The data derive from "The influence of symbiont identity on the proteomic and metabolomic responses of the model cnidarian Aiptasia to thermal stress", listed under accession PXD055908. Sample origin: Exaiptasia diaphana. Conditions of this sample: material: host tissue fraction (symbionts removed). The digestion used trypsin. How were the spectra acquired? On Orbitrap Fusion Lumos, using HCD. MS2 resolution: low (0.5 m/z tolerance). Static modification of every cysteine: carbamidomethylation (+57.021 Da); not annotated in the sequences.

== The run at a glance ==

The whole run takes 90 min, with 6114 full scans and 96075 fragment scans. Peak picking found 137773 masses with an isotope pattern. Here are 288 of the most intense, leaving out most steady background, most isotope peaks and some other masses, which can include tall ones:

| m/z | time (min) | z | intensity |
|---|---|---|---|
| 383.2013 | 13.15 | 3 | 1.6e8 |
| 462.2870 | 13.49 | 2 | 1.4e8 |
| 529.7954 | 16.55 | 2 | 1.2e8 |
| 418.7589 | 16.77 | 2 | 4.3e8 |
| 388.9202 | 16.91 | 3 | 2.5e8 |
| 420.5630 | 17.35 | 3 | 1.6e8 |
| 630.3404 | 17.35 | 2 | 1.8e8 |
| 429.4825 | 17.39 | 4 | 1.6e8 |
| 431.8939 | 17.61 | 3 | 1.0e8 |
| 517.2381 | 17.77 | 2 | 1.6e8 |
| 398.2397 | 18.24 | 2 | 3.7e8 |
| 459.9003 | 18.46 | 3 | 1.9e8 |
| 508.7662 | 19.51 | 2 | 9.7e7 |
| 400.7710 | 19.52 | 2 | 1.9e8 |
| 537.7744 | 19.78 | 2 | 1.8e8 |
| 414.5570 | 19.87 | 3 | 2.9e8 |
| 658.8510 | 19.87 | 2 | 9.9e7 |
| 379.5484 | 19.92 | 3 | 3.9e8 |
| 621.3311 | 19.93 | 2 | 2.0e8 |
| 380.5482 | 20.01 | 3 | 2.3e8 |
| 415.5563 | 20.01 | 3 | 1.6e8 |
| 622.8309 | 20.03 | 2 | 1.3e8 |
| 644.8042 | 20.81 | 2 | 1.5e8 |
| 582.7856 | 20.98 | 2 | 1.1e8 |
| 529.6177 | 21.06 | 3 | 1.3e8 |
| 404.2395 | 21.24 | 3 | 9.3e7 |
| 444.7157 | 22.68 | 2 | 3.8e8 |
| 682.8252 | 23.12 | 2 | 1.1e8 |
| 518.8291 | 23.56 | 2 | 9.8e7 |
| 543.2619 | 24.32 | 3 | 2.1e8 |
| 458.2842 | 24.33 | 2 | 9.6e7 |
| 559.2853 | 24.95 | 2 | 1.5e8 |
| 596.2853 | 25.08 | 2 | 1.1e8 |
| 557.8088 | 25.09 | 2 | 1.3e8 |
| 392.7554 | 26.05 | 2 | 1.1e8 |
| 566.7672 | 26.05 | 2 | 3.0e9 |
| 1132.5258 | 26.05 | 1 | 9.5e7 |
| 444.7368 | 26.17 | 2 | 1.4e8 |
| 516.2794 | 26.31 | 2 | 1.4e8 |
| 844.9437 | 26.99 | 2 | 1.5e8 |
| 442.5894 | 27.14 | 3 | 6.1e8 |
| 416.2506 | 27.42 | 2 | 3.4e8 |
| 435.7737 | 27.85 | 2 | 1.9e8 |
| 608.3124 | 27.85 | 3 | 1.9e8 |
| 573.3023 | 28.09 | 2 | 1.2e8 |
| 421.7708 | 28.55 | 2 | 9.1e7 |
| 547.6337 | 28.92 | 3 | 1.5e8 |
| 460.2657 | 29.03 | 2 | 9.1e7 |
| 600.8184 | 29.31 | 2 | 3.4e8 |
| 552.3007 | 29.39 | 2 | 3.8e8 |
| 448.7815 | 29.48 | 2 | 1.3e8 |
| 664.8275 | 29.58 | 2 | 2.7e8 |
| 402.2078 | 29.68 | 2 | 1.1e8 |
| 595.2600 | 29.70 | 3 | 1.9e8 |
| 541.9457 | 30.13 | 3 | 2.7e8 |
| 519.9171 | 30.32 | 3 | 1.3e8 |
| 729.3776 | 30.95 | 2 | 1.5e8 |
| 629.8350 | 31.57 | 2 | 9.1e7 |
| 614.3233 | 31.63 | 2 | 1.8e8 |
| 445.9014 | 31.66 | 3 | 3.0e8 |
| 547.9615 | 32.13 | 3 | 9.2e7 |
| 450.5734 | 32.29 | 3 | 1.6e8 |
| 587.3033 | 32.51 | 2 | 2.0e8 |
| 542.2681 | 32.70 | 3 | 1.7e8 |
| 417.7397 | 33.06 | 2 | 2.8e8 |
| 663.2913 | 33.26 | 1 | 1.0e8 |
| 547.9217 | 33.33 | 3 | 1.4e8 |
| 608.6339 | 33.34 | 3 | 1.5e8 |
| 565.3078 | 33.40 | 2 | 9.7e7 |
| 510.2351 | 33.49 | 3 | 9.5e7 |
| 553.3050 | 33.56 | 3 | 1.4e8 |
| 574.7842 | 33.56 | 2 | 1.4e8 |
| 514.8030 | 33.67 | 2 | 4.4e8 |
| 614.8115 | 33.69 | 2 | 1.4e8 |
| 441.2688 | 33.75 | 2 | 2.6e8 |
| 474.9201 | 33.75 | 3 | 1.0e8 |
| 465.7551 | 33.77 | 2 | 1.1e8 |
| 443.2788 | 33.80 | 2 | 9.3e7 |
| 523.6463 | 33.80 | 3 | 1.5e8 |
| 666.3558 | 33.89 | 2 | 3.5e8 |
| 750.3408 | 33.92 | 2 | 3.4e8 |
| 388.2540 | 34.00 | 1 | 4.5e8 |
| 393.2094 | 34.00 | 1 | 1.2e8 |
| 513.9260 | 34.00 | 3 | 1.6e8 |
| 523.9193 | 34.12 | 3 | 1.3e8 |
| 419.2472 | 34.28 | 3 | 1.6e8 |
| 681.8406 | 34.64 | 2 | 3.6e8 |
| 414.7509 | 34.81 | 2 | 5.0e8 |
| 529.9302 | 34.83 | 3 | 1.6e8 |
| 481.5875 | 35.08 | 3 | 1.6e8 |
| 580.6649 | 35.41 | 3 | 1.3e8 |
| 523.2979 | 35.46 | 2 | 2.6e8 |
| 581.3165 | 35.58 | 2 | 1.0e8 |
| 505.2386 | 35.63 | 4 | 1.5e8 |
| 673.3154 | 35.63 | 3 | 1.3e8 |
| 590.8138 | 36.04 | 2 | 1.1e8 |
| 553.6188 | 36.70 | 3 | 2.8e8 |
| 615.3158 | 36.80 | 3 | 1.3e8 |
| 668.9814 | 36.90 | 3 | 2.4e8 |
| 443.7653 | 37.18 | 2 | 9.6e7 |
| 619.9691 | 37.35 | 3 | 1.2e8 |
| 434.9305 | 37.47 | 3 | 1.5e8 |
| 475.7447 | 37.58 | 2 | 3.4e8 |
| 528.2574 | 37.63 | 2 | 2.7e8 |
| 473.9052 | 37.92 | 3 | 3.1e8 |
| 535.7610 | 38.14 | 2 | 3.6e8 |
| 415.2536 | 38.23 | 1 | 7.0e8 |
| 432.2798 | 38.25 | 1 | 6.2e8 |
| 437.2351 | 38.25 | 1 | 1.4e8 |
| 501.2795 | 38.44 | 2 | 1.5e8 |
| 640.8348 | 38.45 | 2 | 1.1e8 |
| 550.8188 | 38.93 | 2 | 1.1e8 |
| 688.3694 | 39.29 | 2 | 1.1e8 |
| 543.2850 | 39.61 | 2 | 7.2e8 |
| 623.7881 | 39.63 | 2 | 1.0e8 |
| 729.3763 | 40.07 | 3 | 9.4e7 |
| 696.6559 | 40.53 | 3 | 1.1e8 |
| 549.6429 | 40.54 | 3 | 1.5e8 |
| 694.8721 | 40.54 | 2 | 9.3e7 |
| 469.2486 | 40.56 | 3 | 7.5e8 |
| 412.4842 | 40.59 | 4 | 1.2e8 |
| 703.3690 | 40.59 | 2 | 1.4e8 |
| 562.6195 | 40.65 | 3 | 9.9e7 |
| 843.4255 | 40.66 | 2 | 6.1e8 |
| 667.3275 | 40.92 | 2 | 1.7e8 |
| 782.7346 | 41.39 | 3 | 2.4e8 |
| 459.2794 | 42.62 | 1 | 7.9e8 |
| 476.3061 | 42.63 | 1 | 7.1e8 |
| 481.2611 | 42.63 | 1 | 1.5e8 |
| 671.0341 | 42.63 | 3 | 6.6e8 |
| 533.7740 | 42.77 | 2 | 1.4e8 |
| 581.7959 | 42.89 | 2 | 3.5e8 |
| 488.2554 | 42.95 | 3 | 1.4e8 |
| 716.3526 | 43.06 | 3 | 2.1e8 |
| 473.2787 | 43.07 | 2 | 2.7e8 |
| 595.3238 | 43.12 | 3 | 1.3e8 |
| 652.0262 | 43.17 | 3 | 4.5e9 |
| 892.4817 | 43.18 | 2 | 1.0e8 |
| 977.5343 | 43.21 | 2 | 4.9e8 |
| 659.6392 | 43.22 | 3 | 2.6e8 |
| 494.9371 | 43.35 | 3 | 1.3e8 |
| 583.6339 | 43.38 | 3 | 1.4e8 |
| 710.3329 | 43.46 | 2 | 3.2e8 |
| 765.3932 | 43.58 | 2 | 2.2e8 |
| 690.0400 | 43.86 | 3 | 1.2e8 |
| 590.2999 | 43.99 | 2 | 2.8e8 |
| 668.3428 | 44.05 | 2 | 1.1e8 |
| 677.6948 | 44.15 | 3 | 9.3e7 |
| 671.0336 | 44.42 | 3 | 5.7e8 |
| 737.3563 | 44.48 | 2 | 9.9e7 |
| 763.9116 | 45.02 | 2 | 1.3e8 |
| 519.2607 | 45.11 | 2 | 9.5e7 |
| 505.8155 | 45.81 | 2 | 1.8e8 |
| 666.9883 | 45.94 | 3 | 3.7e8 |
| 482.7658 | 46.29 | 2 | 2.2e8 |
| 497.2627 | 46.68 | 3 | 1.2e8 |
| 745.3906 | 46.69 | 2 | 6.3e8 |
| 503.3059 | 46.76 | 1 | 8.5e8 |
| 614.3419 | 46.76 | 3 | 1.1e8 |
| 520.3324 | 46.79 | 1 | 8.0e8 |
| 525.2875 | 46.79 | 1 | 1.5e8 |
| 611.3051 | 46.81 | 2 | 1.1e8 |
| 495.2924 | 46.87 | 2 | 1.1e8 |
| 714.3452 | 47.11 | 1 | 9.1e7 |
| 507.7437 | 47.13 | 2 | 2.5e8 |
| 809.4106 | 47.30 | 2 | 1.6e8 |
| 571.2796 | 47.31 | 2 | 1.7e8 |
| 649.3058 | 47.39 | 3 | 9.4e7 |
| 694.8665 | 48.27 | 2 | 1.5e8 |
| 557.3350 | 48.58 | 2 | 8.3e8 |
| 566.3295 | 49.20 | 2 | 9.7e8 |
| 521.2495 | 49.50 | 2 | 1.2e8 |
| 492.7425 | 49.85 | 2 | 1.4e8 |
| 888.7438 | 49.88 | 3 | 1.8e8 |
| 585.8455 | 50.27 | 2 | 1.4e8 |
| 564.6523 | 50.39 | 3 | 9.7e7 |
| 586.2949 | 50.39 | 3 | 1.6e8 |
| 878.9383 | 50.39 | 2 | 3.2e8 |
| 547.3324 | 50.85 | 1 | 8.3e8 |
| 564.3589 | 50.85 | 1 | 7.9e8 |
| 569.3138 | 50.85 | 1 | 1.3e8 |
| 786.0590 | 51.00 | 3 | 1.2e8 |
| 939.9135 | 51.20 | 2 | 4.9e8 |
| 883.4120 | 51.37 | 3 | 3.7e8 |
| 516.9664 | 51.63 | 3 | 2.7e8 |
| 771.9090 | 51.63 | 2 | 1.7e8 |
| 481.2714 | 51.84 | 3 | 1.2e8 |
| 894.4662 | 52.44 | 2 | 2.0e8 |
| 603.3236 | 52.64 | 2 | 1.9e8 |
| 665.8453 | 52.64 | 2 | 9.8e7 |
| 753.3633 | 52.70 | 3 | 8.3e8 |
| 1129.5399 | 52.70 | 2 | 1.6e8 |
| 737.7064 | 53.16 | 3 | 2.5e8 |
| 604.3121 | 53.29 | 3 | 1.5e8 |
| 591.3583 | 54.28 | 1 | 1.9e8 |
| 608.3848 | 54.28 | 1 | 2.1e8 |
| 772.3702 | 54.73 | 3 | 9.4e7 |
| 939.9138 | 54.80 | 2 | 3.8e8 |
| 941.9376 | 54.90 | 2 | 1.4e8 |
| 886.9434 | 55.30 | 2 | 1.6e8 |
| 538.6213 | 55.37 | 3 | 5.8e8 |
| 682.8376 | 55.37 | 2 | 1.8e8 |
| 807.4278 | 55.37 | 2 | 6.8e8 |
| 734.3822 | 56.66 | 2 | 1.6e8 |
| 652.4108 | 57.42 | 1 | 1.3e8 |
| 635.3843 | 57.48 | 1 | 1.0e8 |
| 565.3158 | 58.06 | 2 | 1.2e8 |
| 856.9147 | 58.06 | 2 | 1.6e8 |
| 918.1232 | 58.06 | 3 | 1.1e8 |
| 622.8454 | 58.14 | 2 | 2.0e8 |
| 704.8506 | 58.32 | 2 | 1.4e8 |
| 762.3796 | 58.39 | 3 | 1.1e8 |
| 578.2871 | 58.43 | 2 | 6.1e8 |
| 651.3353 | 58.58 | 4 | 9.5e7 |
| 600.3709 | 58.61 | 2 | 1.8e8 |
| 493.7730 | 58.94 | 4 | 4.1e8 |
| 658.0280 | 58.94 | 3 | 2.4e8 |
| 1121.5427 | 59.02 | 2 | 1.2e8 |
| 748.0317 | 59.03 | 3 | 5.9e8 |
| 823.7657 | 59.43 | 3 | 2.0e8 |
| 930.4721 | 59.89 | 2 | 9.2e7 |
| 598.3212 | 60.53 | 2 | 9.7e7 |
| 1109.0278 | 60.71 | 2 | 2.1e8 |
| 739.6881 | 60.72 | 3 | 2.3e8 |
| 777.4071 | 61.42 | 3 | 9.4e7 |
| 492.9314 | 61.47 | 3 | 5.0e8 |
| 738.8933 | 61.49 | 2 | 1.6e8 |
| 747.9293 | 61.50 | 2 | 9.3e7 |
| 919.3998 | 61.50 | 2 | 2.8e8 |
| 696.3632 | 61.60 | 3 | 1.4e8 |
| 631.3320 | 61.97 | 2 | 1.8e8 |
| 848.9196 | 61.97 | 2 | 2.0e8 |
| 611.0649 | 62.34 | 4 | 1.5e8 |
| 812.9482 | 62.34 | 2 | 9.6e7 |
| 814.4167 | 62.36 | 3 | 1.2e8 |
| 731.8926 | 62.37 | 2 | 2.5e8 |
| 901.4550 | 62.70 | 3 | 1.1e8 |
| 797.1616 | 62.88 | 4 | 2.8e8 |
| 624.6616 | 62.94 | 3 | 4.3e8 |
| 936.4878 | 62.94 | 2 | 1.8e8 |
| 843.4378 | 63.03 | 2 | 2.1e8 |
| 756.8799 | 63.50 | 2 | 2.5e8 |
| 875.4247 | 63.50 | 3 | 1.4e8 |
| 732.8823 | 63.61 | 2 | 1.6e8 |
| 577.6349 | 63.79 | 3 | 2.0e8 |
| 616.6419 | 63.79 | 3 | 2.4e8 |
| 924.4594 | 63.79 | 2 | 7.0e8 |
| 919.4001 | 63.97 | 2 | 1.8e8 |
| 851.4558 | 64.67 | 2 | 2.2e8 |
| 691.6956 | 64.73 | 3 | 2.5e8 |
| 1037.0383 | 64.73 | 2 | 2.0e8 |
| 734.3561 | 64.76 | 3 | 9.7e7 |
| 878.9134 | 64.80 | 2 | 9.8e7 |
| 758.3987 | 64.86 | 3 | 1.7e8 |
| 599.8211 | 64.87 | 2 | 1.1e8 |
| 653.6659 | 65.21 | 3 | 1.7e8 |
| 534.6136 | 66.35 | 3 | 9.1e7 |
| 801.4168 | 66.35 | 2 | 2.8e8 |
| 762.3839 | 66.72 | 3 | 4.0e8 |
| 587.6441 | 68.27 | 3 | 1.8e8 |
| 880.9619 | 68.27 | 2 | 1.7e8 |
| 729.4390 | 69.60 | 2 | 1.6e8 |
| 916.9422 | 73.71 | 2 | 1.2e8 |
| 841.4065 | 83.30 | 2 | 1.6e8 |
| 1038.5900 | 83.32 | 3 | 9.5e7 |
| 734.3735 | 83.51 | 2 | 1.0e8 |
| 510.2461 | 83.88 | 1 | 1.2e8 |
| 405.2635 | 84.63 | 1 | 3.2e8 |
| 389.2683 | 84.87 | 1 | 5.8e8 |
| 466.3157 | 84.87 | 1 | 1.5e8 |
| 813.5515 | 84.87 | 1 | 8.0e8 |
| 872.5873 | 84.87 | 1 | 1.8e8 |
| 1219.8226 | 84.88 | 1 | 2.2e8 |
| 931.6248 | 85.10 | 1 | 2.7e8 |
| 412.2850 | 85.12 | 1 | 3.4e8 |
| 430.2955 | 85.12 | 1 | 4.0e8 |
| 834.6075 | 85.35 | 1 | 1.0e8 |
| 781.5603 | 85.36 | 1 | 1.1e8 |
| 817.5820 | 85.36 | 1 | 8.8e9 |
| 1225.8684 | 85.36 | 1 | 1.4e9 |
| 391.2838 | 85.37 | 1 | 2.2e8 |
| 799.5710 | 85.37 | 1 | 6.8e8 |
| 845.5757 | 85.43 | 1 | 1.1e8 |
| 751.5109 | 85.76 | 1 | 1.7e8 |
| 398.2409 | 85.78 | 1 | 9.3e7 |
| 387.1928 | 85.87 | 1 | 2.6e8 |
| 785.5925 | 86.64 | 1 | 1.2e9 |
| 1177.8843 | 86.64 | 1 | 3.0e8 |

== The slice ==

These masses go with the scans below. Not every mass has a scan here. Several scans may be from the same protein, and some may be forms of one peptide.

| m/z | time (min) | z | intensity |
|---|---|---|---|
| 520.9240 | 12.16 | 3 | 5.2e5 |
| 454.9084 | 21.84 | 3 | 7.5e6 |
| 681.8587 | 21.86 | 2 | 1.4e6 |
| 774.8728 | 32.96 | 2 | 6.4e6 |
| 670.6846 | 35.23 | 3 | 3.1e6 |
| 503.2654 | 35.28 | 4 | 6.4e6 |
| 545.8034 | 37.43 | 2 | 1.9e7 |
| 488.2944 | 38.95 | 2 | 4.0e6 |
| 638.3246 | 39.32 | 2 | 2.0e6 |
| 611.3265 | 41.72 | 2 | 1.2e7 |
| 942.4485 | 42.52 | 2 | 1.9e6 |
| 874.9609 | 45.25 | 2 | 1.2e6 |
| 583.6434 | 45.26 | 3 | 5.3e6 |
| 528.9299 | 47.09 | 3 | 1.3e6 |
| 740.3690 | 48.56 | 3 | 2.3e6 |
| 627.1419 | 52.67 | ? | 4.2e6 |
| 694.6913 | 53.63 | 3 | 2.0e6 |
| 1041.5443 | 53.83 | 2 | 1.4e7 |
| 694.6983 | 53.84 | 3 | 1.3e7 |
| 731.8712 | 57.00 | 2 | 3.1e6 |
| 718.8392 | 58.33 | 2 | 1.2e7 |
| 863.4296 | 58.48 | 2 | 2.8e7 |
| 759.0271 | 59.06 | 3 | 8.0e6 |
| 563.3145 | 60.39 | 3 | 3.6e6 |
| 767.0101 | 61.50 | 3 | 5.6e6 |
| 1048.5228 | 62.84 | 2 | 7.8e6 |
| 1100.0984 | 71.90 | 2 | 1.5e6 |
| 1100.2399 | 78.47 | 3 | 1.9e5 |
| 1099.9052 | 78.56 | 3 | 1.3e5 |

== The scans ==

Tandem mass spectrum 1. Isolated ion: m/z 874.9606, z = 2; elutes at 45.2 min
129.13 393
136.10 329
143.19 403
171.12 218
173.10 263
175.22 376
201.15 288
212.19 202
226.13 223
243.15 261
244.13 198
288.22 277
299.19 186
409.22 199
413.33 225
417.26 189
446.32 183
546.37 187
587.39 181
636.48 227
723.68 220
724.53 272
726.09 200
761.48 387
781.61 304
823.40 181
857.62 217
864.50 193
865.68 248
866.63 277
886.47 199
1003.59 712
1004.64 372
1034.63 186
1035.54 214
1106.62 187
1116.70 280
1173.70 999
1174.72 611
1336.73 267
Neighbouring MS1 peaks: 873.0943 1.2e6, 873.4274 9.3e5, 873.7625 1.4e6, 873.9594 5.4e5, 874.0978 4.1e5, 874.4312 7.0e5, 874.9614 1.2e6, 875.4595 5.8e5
Sequences that fit:
- GLQNYGIELSKEEIR - 99%
Protein: EF-hand domain-containing protein (A0A913YI27)
Ion assignments: 136.10 -> imm. Y, 143.19 -> a2, 171.12 -> b2, 175.22 -> y1, 288.22 -> y2, 299.19 -> b3, 413.33 -> b4, 417.26 -> y3, 546.37 -> y4, 587.39 -> y10²⁺, 726.09 -> y12²⁺, 761.48 -> y6, 1003.59 -> y8, 1004.64 -> y8 iso1, 1116.70 -> y9, 1173.70 -> y10, 1174.72 -> y10 iso1, 1336.73 -> y11

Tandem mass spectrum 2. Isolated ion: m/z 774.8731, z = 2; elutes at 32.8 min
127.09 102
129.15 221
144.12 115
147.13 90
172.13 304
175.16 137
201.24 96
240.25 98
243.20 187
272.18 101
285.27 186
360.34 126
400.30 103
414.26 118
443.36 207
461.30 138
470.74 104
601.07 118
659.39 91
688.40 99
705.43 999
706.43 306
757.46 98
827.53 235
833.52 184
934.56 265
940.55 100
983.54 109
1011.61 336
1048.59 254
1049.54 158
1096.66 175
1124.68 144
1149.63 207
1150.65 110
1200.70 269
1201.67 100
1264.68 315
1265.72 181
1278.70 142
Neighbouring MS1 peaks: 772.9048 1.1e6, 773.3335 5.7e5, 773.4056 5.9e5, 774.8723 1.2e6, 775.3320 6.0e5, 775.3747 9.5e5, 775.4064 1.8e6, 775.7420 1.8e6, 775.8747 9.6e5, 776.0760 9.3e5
Sequences that fit:
- NGLDTNTQPFTANR - 99%
Protein: Protein DD3-3 (A0A913X3A0)
Ion assignments: 144.12 -> a2, 172.13 -> b2, 175.16 -> y1, 272.18 -> y2-NH3, 285.27 -> b3, 360.34 -> y3, 400.30 -> b4, 443.36 -> y4-H2O, 461.30 -> y4, 688.40 -> y6-NH3 or a7, 705.43 -> y6, 706.43 -> y6 iso1, 833.52 -> y7, 934.56 -> y8, 1048.59 -> y9, 1049.54 -> y9 iso1, 1149.63 -> y10, 1150.65 -> y10 iso1, 1264.68 -> y11, 1265.72 -> y11 iso1

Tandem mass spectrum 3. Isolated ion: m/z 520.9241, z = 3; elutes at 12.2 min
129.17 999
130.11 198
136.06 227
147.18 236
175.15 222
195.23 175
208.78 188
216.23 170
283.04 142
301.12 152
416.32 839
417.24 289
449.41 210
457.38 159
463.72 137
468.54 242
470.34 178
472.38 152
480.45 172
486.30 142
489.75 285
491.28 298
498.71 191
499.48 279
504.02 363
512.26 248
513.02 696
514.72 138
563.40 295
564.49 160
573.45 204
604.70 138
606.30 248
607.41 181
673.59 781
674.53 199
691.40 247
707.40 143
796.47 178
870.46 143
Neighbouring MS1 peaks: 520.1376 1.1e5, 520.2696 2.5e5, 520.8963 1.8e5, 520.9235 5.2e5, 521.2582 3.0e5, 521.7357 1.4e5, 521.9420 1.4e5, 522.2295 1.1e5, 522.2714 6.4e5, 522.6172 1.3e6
Sequences that fit:
- SKHECVEKFPSGR - 90%
Protein: Protein DD3-3 (A0A913X3A0)
Ion assignments: 175.15 -> y1, 208.78 -> y4²⁺, 216.23 -> b2, 301.12 -> y3-H2O, 416.32 -> y4, 417.24 -> y4 iso1, 449.41 -> y11³⁺, 563.40 -> y5, 573.45 -> b9²⁺, 604.70 -> y10²⁺, 673.59 -> y11²⁺, 691.40 -> y6, 870.46 -> b7

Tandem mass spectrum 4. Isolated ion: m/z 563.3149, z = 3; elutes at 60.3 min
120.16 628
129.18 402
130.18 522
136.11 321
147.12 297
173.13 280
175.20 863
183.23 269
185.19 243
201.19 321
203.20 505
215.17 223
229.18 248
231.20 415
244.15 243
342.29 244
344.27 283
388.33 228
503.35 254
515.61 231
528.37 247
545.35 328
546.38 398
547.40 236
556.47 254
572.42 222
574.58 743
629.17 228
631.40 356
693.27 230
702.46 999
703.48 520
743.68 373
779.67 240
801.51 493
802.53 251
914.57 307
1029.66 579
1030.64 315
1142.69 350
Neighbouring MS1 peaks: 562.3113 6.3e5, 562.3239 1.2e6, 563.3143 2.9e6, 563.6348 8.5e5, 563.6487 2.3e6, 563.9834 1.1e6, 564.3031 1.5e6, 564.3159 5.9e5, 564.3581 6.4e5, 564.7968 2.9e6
Sequences that fit:
- MATELLDLVAQDKLK - 99%
Protein: Enoyl reductase (ER) domain-containing protein (A0A913XCW5)
Ion assignments: 129.18 -> y1-H2O, 147.12 -> y1, 175.20 -> a2, 185.19 -> b2-H2O, 203.20 -> b2, 344.27 -> y9³⁺, 388.33 -> y3, 503.35 -> y4, 515.61 -> y9²⁺, 528.37 -> b5-H2O, 546.38 -> b5, 631.40 -> y5, 693.27 -> y12²⁺, 702.46 -> y6, 703.48 -> y6 iso1, 743.68 -> y13²⁺, 801.51 -> y7, 802.53 -> y7 iso1, 914.57 -> y8, 1029.66 -> y9, 1030.64 -> y9 iso1, 1142.69 -> y10

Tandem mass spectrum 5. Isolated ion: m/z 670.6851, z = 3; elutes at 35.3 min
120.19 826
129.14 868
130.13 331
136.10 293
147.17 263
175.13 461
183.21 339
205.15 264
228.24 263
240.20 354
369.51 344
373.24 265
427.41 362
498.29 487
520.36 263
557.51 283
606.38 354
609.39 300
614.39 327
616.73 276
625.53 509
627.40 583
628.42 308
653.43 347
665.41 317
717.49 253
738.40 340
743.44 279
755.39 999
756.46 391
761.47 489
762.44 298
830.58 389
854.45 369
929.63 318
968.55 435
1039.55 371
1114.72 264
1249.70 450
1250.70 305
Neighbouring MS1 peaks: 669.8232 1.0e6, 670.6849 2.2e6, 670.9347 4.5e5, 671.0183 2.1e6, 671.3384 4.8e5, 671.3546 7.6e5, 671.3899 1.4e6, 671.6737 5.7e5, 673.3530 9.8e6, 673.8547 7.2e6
Sequences that fit:
- FGSVEKIPLANVQEAHDR - 99%
Protein: Enoyl reductase (ER) domain-containing protein (A0A913XCW5)
Ion assignments: 120.19 -> imm. F, 175.13 -> y1, 205.15 -> b2, 373.24 -> b4-H2O, 427.41 -> y3, 498.29 -> y4, 520.36 -> b5 or y9²⁺, 625.53 -> y11²⁺, 627.40 -> y5, 743.44 -> b7-H2O, 755.39 -> y6, 756.46 -> y6 iso1, 761.47 -> b7, 762.44 -> b7 iso1, 854.45 -> y7, 968.55 -> y8, 1039.55 -> y9, 1249.70 -> y11, 1250.70 -> y11 iso1

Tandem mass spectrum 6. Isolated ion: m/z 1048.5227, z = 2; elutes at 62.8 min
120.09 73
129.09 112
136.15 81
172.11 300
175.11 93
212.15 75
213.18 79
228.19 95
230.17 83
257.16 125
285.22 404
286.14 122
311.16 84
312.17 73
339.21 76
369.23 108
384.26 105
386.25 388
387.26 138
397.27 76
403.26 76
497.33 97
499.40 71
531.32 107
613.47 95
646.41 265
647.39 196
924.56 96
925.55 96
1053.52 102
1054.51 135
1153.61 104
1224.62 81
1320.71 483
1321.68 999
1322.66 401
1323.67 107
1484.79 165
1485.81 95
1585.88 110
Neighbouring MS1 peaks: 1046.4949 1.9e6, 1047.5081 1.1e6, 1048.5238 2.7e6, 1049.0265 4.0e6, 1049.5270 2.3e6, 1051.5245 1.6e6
Sequences that fit:
- GNIVQTYPAVEYDFIPNR - 99%
Protein: Protein DD3-3 (A0A913X3A0)
Ion assignments: 120.09 -> imm. F, 136.15 -> imm. Y, 172.11 -> b2, 175.11 -> y1, 257.16 -> a3, 285.22 -> b3, 369.23 -> y3-NH3, 384.26 -> b4, 386.25 -> y3, 387.26 -> y3 iso1, 499.40 -> y4, 613.47 -> b6, 646.41 -> y5, 924.56 -> y7, 1053.52 -> y8, 1320.71 -> y11

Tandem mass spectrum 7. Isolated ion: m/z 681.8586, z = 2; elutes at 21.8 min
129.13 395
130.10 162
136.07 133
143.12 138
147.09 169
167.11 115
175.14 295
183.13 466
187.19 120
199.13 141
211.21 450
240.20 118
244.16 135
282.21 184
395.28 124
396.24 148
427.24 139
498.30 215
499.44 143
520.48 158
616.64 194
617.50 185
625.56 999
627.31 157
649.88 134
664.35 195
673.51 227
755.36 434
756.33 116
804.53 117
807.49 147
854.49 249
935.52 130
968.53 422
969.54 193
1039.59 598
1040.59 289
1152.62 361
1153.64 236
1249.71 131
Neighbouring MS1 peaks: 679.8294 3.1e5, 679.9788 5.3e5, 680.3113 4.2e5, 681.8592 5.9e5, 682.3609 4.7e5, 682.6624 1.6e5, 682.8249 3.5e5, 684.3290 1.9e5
Against scan 5, the neutral mass is about 647.33 Da lighter. Shared peaks include that scan's y4, y5, y6, y7, y8, y9, y11 and y11²⁺.
Sequences that fit:
- IPLANVQEAHDR - 99%
Protein: Enoyl reductase (ER) domain-containing protein (A0A913XCW5)
Ion assignments: 175.14 -> y1, 183.13 -> a2, 211.21 -> b2, 395.28 -> b4, 427.24 -> y3, 498.30 -> y4, 520.48 -> y9²⁺, 625.56 -> y11²⁺, 627.31 -> y5, 755.36 -> y6, 756.33 -> y6 iso1, 854.49 -> y7, 968.53 -> y8, 969.54 -> y8 iso1, 1039.59 -> y9, 1040.59 -> y9 iso1, 1152.62 -> y10, 1153.64 -> y10 iso1, 1249.71 -> y11

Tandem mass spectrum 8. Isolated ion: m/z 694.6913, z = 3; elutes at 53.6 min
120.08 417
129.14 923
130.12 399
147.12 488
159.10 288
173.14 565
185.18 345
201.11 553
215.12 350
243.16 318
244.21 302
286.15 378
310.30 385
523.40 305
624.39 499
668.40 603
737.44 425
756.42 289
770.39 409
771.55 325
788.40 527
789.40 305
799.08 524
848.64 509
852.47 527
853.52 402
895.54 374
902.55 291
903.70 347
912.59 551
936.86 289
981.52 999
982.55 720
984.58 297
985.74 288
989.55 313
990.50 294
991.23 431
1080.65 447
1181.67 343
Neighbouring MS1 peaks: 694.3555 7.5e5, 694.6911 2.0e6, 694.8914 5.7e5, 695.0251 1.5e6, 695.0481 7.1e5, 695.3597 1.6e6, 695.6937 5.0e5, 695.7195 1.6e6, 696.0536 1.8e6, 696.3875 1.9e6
Sequences that fit:
- IDKTGDGTITVEDLTNVYK - 99%
Protein: EF-hand domain-containing protein (A0A913YI27)
Ion assignments: 129.14 -> y1-H2O, 147.12 -> y1, 201.11 -> a2, 310.30 -> y2, 523.40 -> y4, 624.39 -> y5, 737.44 -> y6, 770.39 -> b8-H2O, 788.40 -> b8, 789.40 -> b8 iso1, 852.47 -> y7, 981.52 -> y8, 982.55 -> y8 iso1, 984.58 -> b10-H2O, 1080.65 -> y9, 1181.67 -> y10

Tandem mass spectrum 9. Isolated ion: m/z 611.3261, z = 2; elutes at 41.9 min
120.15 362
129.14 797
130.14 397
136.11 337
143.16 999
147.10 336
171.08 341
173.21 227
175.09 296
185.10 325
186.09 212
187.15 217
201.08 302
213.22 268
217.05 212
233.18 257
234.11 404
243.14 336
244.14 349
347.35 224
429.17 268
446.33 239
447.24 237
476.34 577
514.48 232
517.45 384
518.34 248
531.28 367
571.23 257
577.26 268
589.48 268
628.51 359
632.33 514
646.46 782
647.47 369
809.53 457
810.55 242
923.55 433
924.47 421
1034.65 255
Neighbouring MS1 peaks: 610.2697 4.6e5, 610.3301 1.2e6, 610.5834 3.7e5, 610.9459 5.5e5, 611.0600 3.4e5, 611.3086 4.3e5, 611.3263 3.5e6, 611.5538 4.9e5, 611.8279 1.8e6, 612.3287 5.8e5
Compared with scan 1, the neutral mass is about 527.27 Da lighter. The peaks in common include scan 1's b2. Shifted by that mass: scan 1's y6 to 234.11 (y2 here), y8 to 476.34 (y4 here), y9 to 589.48 (y5 here), y10 to 646.46 (y6 here), y11 to 809.53 (y7 here).
Sequences that fit:
- GLQNYGIELSK - 99%
Protein: EF-hand domain-containing protein (A0A913YI27)
Ion assignments: 129.14 -> y1-H2O, 136.11 -> imm. Y, 143.16 -> a2, 147.10 -> y1, 171.08 -> b2, 234.11 -> y2, 347.35 -> y3, 476.34 -> y4, 589.48 -> y5, 646.46 -> y6, 647.47 -> y6 iso1, 809.53 -> y7, 810.55 -> y7 iso1, 923.55 -> y8, 1034.65 -> y9-NH3

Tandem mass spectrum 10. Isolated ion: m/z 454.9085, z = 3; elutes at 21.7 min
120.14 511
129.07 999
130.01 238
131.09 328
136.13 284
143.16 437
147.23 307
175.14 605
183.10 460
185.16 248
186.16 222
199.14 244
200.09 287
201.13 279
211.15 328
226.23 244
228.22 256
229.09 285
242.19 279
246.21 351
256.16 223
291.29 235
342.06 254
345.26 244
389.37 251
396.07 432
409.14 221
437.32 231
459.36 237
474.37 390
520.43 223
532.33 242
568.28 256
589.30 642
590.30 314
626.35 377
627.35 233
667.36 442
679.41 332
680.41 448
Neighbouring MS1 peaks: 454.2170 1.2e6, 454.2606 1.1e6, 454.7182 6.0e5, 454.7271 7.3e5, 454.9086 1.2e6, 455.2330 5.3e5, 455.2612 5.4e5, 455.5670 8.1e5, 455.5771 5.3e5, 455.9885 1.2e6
The same neutral mass as scan 7, at another charge and at about the same time. Shared peaks include that scan's b2, y1 and y9²⁺.
Sequences that fit:
- IPLANVQEAHDR - 70%
Protein: Enoyl reductase (ER) domain-containing protein (A0A913XCW5), if the peptide is right
Ion assignments: 175.14 -> y1, 183.10 -> a2, 211.15 -> b2, 409.14 -> y3-H2O, 520.43 -> y9²⁺

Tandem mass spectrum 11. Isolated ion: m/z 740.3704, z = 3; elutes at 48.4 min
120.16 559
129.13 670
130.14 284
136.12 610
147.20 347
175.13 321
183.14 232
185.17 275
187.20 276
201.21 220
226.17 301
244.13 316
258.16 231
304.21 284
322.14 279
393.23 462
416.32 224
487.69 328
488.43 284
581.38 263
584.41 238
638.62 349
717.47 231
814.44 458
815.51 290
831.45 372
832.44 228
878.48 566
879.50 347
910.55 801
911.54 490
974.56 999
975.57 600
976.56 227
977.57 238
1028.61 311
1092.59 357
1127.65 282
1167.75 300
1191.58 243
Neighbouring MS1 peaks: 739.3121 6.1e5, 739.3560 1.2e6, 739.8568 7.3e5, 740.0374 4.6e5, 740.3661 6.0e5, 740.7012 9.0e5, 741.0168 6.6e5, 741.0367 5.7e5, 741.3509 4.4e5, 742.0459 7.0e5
Sequences that fit:
- YSPIQQNPVVDVGSNM(+15.99)QGLR selected as M+1 - 90%
Protein: Protein DD3-3 (A0A913X3A0)
Ion assignments: 136.12 -> imm. Y, 175.13 -> y1, 416.32 -> b7²⁺, 717.47 -> b6, 814.44 -> b7-NH3, 831.45 -> b7, 832.44 -> b7 iso1, 878.48 -> y8, 910.55 -> b8-H2O, 911.54 -> b8-H2O iso1, 977.57 -> y9, 1092.59 -> y10, 1191.58 -> y11

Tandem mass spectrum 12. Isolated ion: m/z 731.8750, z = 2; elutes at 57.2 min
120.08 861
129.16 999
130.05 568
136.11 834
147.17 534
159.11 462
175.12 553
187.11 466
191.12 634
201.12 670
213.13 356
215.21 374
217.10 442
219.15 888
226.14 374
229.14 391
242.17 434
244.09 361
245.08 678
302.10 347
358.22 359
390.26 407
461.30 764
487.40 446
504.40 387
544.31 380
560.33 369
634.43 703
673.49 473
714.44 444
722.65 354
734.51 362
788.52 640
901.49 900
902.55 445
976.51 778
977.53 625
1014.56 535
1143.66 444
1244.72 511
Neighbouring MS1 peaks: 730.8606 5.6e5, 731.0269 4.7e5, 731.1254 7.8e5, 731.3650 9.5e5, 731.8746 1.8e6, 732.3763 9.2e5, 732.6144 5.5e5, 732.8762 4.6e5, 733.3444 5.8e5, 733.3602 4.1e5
Sequences that fit:
- M(+15.99)ATELLDLVAQDK - 99%
Protein: Enoyl reductase (ER) domain-containing protein (A0A913XCW5)
Ion assignments: 120.08 -> a1, 129.16 -> y1-H2O, 147.17 -> y1, 191.12 -> a2, 201.12 -> b2-H2O, 219.15 -> b2, 302.10 -> b3-H2O, 390.26 -> y3, 461.30 -> y4, 544.31 -> b5-H2O, 560.33 -> y5, 673.49 -> y6, 722.65 -> prec-H2O²⁺, 788.52 -> y7, 901.49 -> y8, 902.55 -> y8 iso1, 1014.56 -> y9, 1143.66 -> y10, 1244.72 -> y11

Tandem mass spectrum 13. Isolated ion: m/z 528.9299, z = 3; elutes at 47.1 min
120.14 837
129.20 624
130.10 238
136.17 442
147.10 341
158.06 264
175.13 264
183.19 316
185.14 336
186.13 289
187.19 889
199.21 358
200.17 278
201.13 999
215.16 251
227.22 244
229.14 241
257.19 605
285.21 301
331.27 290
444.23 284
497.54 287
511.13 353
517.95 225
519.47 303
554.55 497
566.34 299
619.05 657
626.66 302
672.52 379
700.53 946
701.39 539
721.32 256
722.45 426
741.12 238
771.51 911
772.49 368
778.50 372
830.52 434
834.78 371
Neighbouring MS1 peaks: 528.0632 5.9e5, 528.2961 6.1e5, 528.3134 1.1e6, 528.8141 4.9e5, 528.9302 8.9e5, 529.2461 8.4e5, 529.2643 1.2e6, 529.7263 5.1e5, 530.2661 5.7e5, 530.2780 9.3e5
Sequences that fit:
- NAYESVISEFNRR - 98%
Protein: GB1/RHD3-type G domain-containing protein (A0A913XZR9)
Ion assignments: 120.14 -> imm. F, 136.17 -> imm. Y, 158.06 -> a2 or y1-NH3, 175.13 -> y1, 331.27 -> y2, 497.54 -> b9²⁺, 511.13 -> y8²⁺, 554.55 -> y9²⁺, 619.05 -> y10²⁺, 700.53 -> y11²⁺, 721.32 -> y5

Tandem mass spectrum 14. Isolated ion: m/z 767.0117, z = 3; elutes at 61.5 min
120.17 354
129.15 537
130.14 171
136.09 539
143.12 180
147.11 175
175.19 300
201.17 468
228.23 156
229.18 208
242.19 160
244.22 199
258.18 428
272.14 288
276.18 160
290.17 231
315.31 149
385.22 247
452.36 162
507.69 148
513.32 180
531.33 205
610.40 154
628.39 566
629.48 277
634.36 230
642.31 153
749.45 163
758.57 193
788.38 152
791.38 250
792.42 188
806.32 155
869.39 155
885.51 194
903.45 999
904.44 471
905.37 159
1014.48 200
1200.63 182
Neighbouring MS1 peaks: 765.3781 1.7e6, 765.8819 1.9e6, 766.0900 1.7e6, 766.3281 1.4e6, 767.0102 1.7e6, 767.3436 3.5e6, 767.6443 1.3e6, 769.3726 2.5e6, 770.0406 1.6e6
Sequences that fit:
- ECLQEFLNSFQPGDDKDEK - 90%
Protein: EF-hand domain-containing protein (A0A913YI27)
Ion assignments: 120.17 -> imm. F, 129.15 -> y1-H2O, 147.11 -> y1, 258.18 -> y2-H2O, 272.14 -> b2-H2O, 276.18 -> y2, 290.17 -> b2, 385.22 -> b3-H2O, 452.36 -> y8²⁺, 513.32 -> b4-H2O, 531.33 -> b4, 634.36 -> y5, 642.31 -> b5-H2O, 749.45 -> y6, 788.38 -> y7-H2O, 806.32 -> y7, 903.45 -> y8, 904.44 -> y8 iso1, 1014.48 -> y9-NH3

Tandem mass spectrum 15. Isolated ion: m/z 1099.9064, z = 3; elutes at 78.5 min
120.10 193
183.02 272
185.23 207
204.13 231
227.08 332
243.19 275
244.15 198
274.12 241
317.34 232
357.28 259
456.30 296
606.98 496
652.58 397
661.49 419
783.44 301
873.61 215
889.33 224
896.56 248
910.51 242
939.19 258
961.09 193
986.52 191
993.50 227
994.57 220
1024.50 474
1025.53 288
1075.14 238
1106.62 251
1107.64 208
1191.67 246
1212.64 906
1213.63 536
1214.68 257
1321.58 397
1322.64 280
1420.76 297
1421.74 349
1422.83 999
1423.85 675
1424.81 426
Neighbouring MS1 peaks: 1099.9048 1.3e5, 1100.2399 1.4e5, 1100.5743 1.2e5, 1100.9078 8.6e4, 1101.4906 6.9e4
Sequences that fit:
- AVFYGFHSDPSLVLENVPLPEIQEGEILGK - 90%
Protein: alcohol dehydrogenase (A0A913XHP3)
Ion assignments: 120.10 -> imm. F, 204.13 -> y2, 317.34 -> y3, 606.98 -> y11²⁺, 661.49 -> b12²⁺, 873.61 -> y8, 889.33 -> b16²⁺, 986.52 -> y9, 1024.50 -> b9, 1025.53 -> b9 iso1, 1212.64 -> y11, 1213.63 -> y11 iso1, 1321.58 -> b12, 1322.64 -> b12 iso1, 1420.76 -> b13, 1422.83 -> y13, 1423.85 -> y13 iso1

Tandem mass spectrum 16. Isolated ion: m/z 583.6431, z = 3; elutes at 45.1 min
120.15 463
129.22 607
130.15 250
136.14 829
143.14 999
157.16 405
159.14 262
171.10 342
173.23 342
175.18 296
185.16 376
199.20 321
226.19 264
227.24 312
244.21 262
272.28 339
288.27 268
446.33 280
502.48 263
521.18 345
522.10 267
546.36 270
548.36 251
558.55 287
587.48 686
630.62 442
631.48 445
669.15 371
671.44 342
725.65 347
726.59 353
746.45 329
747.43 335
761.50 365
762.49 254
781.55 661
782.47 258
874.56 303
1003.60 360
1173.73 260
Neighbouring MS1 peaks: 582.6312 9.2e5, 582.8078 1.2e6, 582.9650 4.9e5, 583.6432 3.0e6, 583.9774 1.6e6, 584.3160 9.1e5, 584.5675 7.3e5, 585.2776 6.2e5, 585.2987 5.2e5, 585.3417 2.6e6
Same neutral mass as scan 1, at another charge and at about the same time. The peaks in common include scan 1's b2, y1, y2, y4, y6, y8, y10 and y10²⁺.
Sequences that fit:
- GLQNYGIELSKEEIR - 99%
Protein: EF-hand domain-containing protein (A0A913YI27)
Ion assignments: 136.14 -> imm. Y, 143.14 -> a2, 157.16 -> y1-H2O, 171.10 -> b2, 175.18 -> y1, 288.27 -> y2, 446.33 -> y11³⁺, 502.48 -> y8²⁺, 546.36 -> y4, 548.36 -> a5, 587.48 -> y10²⁺, 669.15 -> y11²⁺, 746.45 -> b7, 761.50 -> y6, 874.56 -> y7, 1003.60 -> y8, 1173.73 -> y10

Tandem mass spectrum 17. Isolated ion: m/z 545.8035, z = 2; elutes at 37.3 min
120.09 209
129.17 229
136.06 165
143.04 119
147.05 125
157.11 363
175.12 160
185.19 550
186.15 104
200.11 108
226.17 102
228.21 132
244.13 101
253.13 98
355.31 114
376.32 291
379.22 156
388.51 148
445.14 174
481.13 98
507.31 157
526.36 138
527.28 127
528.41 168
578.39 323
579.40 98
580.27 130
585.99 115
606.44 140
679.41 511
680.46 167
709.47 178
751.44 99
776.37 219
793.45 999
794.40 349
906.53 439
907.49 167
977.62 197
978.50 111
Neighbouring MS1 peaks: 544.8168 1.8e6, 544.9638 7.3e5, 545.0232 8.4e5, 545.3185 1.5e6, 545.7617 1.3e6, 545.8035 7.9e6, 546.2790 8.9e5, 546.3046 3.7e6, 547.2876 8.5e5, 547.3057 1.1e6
Sequences that fit:
- LAINTAQFGR - 99%
Protein: Protein DD3-3 (A0A913X3A0)
Ion assignments: 120.09 -> imm. F, 157.11 -> a2 or y1-H2O, 175.12 -> y1, 185.19 -> b2, 379.22 -> y3, 507.31 -> y4, 578.39 -> y5, 579.40 -> y5 iso1, 679.41 -> y6, 680.46 -> y6 iso1, 776.37 -> y7-NH3, 793.45 -> y7, 794.40 -> y7 iso1, 906.53 -> y8, 907.49 -> y8 iso1, 977.62 -> y9, 978.50 -> y9 iso1

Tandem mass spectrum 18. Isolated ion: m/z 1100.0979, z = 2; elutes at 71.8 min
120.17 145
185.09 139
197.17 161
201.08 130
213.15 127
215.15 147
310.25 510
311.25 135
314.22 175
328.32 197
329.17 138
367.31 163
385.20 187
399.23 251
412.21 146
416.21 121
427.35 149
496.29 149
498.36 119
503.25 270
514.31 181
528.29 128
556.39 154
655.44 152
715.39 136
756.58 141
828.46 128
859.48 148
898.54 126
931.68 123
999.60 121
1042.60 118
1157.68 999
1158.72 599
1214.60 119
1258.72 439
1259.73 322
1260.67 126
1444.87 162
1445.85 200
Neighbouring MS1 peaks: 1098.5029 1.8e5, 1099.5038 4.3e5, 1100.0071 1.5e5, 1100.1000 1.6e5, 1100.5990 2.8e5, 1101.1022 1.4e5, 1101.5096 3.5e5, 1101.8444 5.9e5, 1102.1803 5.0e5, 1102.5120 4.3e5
Sequences that fit:
- ITLVAEQWTPESELVTAALK - 99%
Protein: long-chain-fatty-acid--CoA ligase (A0A913YSV4)
Ion assignments: 197.17 -> b2-H2O, 215.15 -> b2, 310.25 -> b3-H2O, 314.22 -> y3-NH3, 328.32 -> b3, 385.20 -> y4-NH3, 399.23 -> a4, 427.35 -> b4, 498.36 -> b5, 503.25 -> y5, 715.39 -> y7, 931.68 -> y9, 1042.60 -> b9, 1157.68 -> y11, 1158.72 -> y11 iso1, 1258.72 -> y12, 1259.73 -> y12 iso1, 1444.87 -> y13

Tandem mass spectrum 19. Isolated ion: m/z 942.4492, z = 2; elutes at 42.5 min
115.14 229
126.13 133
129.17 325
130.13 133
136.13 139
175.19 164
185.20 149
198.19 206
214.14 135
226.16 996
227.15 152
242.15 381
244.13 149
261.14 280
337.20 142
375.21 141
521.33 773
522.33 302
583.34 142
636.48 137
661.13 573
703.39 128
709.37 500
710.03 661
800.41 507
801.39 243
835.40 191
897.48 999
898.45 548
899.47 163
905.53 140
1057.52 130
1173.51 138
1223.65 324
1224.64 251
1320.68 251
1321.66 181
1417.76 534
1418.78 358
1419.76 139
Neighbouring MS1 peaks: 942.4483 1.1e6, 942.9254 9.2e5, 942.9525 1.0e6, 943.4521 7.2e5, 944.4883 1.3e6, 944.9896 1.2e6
Sequences that fit:
- (+42.01)-AQPQPPPYQAQDPYNK - 99%
Protein: LITAF domain-containing protein (A0A913WXT8)
Ion assignments: 129.17 -> y1-H2O, 136.13 -> imm. Y, 214.14 -> a2, 242.15 -> b2, 244.13 -> y2-NH3, 261.14 -> y2, 521.33 -> y4, 522.33 -> y4 iso1, 636.48 -> y5, 661.13 -> y11²⁺, 709.37 -> y12²⁺, 835.40 -> y7, 1223.65 -> y10, 1224.64 -> y10 iso1, 1320.68 -> y11, 1321.66 -> y11 iso1, 1417.76 -> y12, 1418.78 -> y12 iso1

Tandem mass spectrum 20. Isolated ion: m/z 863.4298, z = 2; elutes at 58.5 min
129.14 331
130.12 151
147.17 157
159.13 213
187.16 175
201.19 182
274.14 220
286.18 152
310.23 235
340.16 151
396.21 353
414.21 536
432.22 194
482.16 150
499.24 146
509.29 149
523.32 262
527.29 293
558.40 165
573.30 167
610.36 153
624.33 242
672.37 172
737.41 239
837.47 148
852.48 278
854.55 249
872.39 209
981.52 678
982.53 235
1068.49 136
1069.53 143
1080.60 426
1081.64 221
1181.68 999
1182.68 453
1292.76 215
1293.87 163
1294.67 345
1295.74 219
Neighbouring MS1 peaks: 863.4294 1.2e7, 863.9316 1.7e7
Relative to scan 8, this peptide measures about 356.21 Da lighter. Shared peaks include that scan's y2, y4, y5, y6, y7, y8, y9 and y10. Moved by the same mass: that scan's b8 to 432.22 (b5 here).
Sequences that fit:
- TGDGTITVEDLTNVYK - 99%
Protein: EF-hand domain-containing protein (A0A913YI27)
Ion assignments: 129.14 -> y1-H2O, 147.17 -> y1, 159.13 -> b2, 274.14 -> b3, 310.23 -> y2, 414.21 -> b5-H2O, 432.22 -> b5, 523.32 -> y4, 527.29 -> b6-H2O, 624.33 -> y5, 737.41 -> y6, 852.48 -> y7, 854.55 -> prec-H2O²⁺, 981.52 -> y8, 982.53 -> y8 iso1, 1080.60 -> y9, 1081.64 -> y9 iso1, 1181.68 -> y10, 1182.68 -> y10 iso1, 1294.67 -> y11, 1295.74 -> y11 iso1

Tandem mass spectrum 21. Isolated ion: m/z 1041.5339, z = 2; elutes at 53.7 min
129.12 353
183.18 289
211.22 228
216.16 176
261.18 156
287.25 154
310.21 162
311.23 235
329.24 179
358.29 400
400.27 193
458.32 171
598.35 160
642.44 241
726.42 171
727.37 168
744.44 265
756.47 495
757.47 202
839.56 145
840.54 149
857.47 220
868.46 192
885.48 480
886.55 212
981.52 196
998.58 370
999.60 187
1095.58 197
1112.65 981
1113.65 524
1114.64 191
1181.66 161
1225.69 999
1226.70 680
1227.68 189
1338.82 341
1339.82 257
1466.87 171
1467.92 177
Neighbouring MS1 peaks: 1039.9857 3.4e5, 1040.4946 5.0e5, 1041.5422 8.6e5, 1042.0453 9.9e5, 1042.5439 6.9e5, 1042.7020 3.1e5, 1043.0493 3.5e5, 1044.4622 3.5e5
The same neutral mass as scan 8, in a different charge state and at about the same time. Recurring here: that scan's y2, y8 and y10.
Sequences that fit:
- IDKTGDGTITVEDLTNVYK - 90%
Protein: EF-hand domain-containing protein (A0A913YI27)
Ion assignments: 129.12 -> y1-H2O, 211.22 -> b2-H2O, 310.21 -> y2, 329.24 -> a3, 458.32 -> b4, 981.52 -> y8, 1181.66 -> y10

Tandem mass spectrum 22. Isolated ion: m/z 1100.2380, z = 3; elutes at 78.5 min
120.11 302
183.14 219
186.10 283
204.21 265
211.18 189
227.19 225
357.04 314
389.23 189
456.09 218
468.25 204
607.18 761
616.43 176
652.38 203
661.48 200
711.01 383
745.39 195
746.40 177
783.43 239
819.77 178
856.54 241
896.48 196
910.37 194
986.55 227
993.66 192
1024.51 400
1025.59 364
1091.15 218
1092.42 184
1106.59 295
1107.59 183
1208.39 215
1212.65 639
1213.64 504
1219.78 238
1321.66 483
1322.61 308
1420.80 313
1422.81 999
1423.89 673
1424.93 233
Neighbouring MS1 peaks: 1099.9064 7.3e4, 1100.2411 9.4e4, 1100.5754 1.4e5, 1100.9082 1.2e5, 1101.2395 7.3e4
Sequences that fit:
- AVFYGFHSDPSLVLENVPLPEIQEGEILGK selected as M+1 - 85%
Protein: alcohol dehydrogenase (A0A913XHP3)
Ion assignments: 120.11 -> imm. F, 186.10 -> y2-H2O, 204.21 -> y2, 607.18 -> y11²⁺, 616.43 -> y6, 661.48 -> b12²⁺, 711.01 -> b13²⁺, 745.39 -> y7, 856.54 -> y8-NH3, 986.55 -> y9, 1024.51 -> b9, 1092.42 -> b20²⁺, 1212.65 -> y11, 1213.64 -> y11 iso1, 1321.66 -> b12, 1322.61 -> b12 iso1, 1420.80 -> b13, 1422.81 -> y13, 1423.89 -> y13 iso1

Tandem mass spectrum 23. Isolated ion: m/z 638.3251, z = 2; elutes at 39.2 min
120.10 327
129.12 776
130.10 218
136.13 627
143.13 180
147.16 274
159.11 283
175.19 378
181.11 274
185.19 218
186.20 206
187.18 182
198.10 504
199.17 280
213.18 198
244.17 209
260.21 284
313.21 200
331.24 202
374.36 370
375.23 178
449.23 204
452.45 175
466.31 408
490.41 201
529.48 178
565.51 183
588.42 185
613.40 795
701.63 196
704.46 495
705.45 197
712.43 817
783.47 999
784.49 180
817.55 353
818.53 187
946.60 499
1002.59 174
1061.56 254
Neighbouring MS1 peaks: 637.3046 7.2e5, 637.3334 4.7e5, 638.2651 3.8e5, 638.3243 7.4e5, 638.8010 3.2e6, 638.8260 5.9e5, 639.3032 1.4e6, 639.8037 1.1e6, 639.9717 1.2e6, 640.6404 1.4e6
Sequences that fit:
- TGDGQITIDDLK - 99%
Protein: EF-hand domain-containing protein (A0A913YI27)
Ion assignments: 129.12 -> y1-H2O, 147.16 -> y1, 159.11 -> b2, 260.21 -> y2, 313.21 -> b4-H2O, 331.24 -> b4, 375.23 -> y3, 490.41 -> y4, 704.46 -> y6, 705.45 -> y6 iso1, 817.55 -> y7, 818.53 -> y7 iso1, 1002.59 -> y9

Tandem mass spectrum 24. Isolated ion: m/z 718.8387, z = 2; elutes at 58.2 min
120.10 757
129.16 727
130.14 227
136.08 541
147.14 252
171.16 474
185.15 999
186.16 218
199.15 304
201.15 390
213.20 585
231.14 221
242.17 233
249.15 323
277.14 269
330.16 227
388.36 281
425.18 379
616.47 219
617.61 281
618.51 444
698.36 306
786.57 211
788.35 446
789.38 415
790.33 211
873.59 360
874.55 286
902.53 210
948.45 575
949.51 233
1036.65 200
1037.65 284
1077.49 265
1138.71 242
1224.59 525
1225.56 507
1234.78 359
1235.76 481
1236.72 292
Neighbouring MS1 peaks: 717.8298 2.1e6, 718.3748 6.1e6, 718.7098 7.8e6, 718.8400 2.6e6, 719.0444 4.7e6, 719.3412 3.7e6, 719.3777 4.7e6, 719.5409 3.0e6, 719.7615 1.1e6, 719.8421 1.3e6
Sequences that fit:
- VLFESYSWYDK - 99%
Protein: Protein DD3-3 (A0A913X3A0)
Ion assignments: 120.10 -> imm. F, 129.16 -> y1-H2O, 136.08 -> imm. Y, 147.14 -> y1, 185.15 -> a2, 213.20 -> b2, 425.18 -> y3, 698.36 -> y5, 948.45 -> y7, 949.51 -> y7 iso1, 1077.49 -> y8, 1224.59 -> y9, 1225.56 -> y9 iso1

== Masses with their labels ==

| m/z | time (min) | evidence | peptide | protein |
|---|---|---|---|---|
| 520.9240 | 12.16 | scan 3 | SKHECVEKFPSGR | Protein DD3-3 (A0A913X3A0) |
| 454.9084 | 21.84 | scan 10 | IPLANVQEAHDR (uncertain) | Enoyl reductase (ER) domain-containing protein (A0A913XCW5), if the peptide is right |
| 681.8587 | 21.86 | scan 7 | IPLANVQEAHDR | Enoyl reductase (ER) domain-containing protein (A0A913XCW5) |
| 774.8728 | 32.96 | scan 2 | NGLDTNTQPFTANR | Protein DD3-3 (A0A913X3A0) |
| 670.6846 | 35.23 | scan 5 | FGSVEKIPLANVQEAHDR | Enoyl reductase (ER) domain-containing protein (A0A913XCW5) |
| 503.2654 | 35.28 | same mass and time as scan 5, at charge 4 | FGSVEKIPLANVQEAHDR | Enoyl reductase (ER) domain-containing protein (A0A913XCW5) |
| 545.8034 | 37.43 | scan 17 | LAINTAQFGR | Protein DD3-3 (A0A913X3A0) |
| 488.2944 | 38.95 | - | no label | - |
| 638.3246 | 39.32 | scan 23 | TGDGQITIDDLK | EF-hand domain-containing protein (A0A913YI27) |
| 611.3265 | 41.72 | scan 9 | GLQNYGIELSK | EF-hand domain-containing protein (A0A913YI27) |
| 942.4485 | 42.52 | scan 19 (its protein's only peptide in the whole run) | (+42.01)-AQPQPPPYQAQDPYNK | LITAF domain-containing protein (A0A913WXT8) (rests on one peptide) |
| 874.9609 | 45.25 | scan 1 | GLQNYGIELSKEEIR | EF-hand domain-containing protein (A0A913YI27) |
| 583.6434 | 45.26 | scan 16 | GLQNYGIELSKEEIR | EF-hand domain-containing protein (A0A913YI27) |
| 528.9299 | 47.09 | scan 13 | NAYESVISEFNRR | GB1/RHD3-type G domain-containing protein (A0A913XZR9) |
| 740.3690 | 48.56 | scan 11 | YSPIQQNPVVDVGSNM(+15.99)QGLR selected as M+1 | Protein DD3-3 (A0A913X3A0) |
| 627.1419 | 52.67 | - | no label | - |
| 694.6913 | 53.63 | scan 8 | IDKTGDGTITVEDLTNVYK | EF-hand domain-containing protein (A0A913YI27) |
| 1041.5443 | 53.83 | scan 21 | IDKTGDGTITVEDLTNVYK | EF-hand domain-containing protein (A0A913YI27) |
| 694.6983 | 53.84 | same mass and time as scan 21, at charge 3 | IDKTGDGTITVEDLTNVYK | EF-hand domain-containing protein (A0A913YI27) |
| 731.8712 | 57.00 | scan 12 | M(+15.99)ATELLDLVAQDK | Enoyl reductase (ER) domain-containing protein (A0A913XCW5) |
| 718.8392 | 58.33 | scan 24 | VLFESYSWYDK | Protein DD3-3 (A0A913X3A0) |
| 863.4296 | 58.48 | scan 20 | TGDGTITVEDLTNVYK | EF-hand domain-containing protein (A0A913YI27) |
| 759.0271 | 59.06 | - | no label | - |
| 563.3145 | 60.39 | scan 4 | MATELLDLVAQDKLK | Enoyl reductase (ER) domain-containing protein (A0A913XCW5) |
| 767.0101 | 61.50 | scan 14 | ECLQEFLNSFQPGDDKDEK | EF-hand domain-containing protein (A0A913YI27) |
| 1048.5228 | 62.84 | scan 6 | GNIVQTYPAVEYDFIPNR | Protein DD3-3 (A0A913X3A0) |
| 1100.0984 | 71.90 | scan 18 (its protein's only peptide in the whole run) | ITLVAEQWTPESELVTAALK | long-chain-fatty-acid--CoA ligase (A0A913YSV4) (rests on one peptide) |
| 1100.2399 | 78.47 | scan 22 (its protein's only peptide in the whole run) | AVFYGFHSDPSLVLENVPLPEIQEGEILGK selected as M+1 | alcohol dehydrogenase (A0A913XHP3) (rests on one peptide) |
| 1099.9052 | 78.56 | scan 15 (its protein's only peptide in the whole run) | AVFYGFHSDPSLVLENVPLPEIQEGEILGK | alcohol dehydrogenase (A0A913XHP3) (rests on one peptide) |

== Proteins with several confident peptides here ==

- Scans 1, 8, 9, 14, 16, 20, 21 and 23: 6 peptides of EF-hand domain-containing protein (A0A913YI27). These scans cover residues 126-137, 312-326, 368-386 and 402-420 of its 453 residues.
- Scans 2, 3, 6, 11, 17 and 24: 6 peptides of Protein DD3-3 (A0A913X3A0). These scans cover residues 135-148, 171-181, 259-271, 407-436 and 473-490 of its 653 residues.
- Scans 4, 5, 7 and 12: 4 peptides of Enoyl reductase (ER) domain-containing protein (A0A913XCW5). These scans cover residues 307-339 of its 353 residues. Scan 10 may belong here too.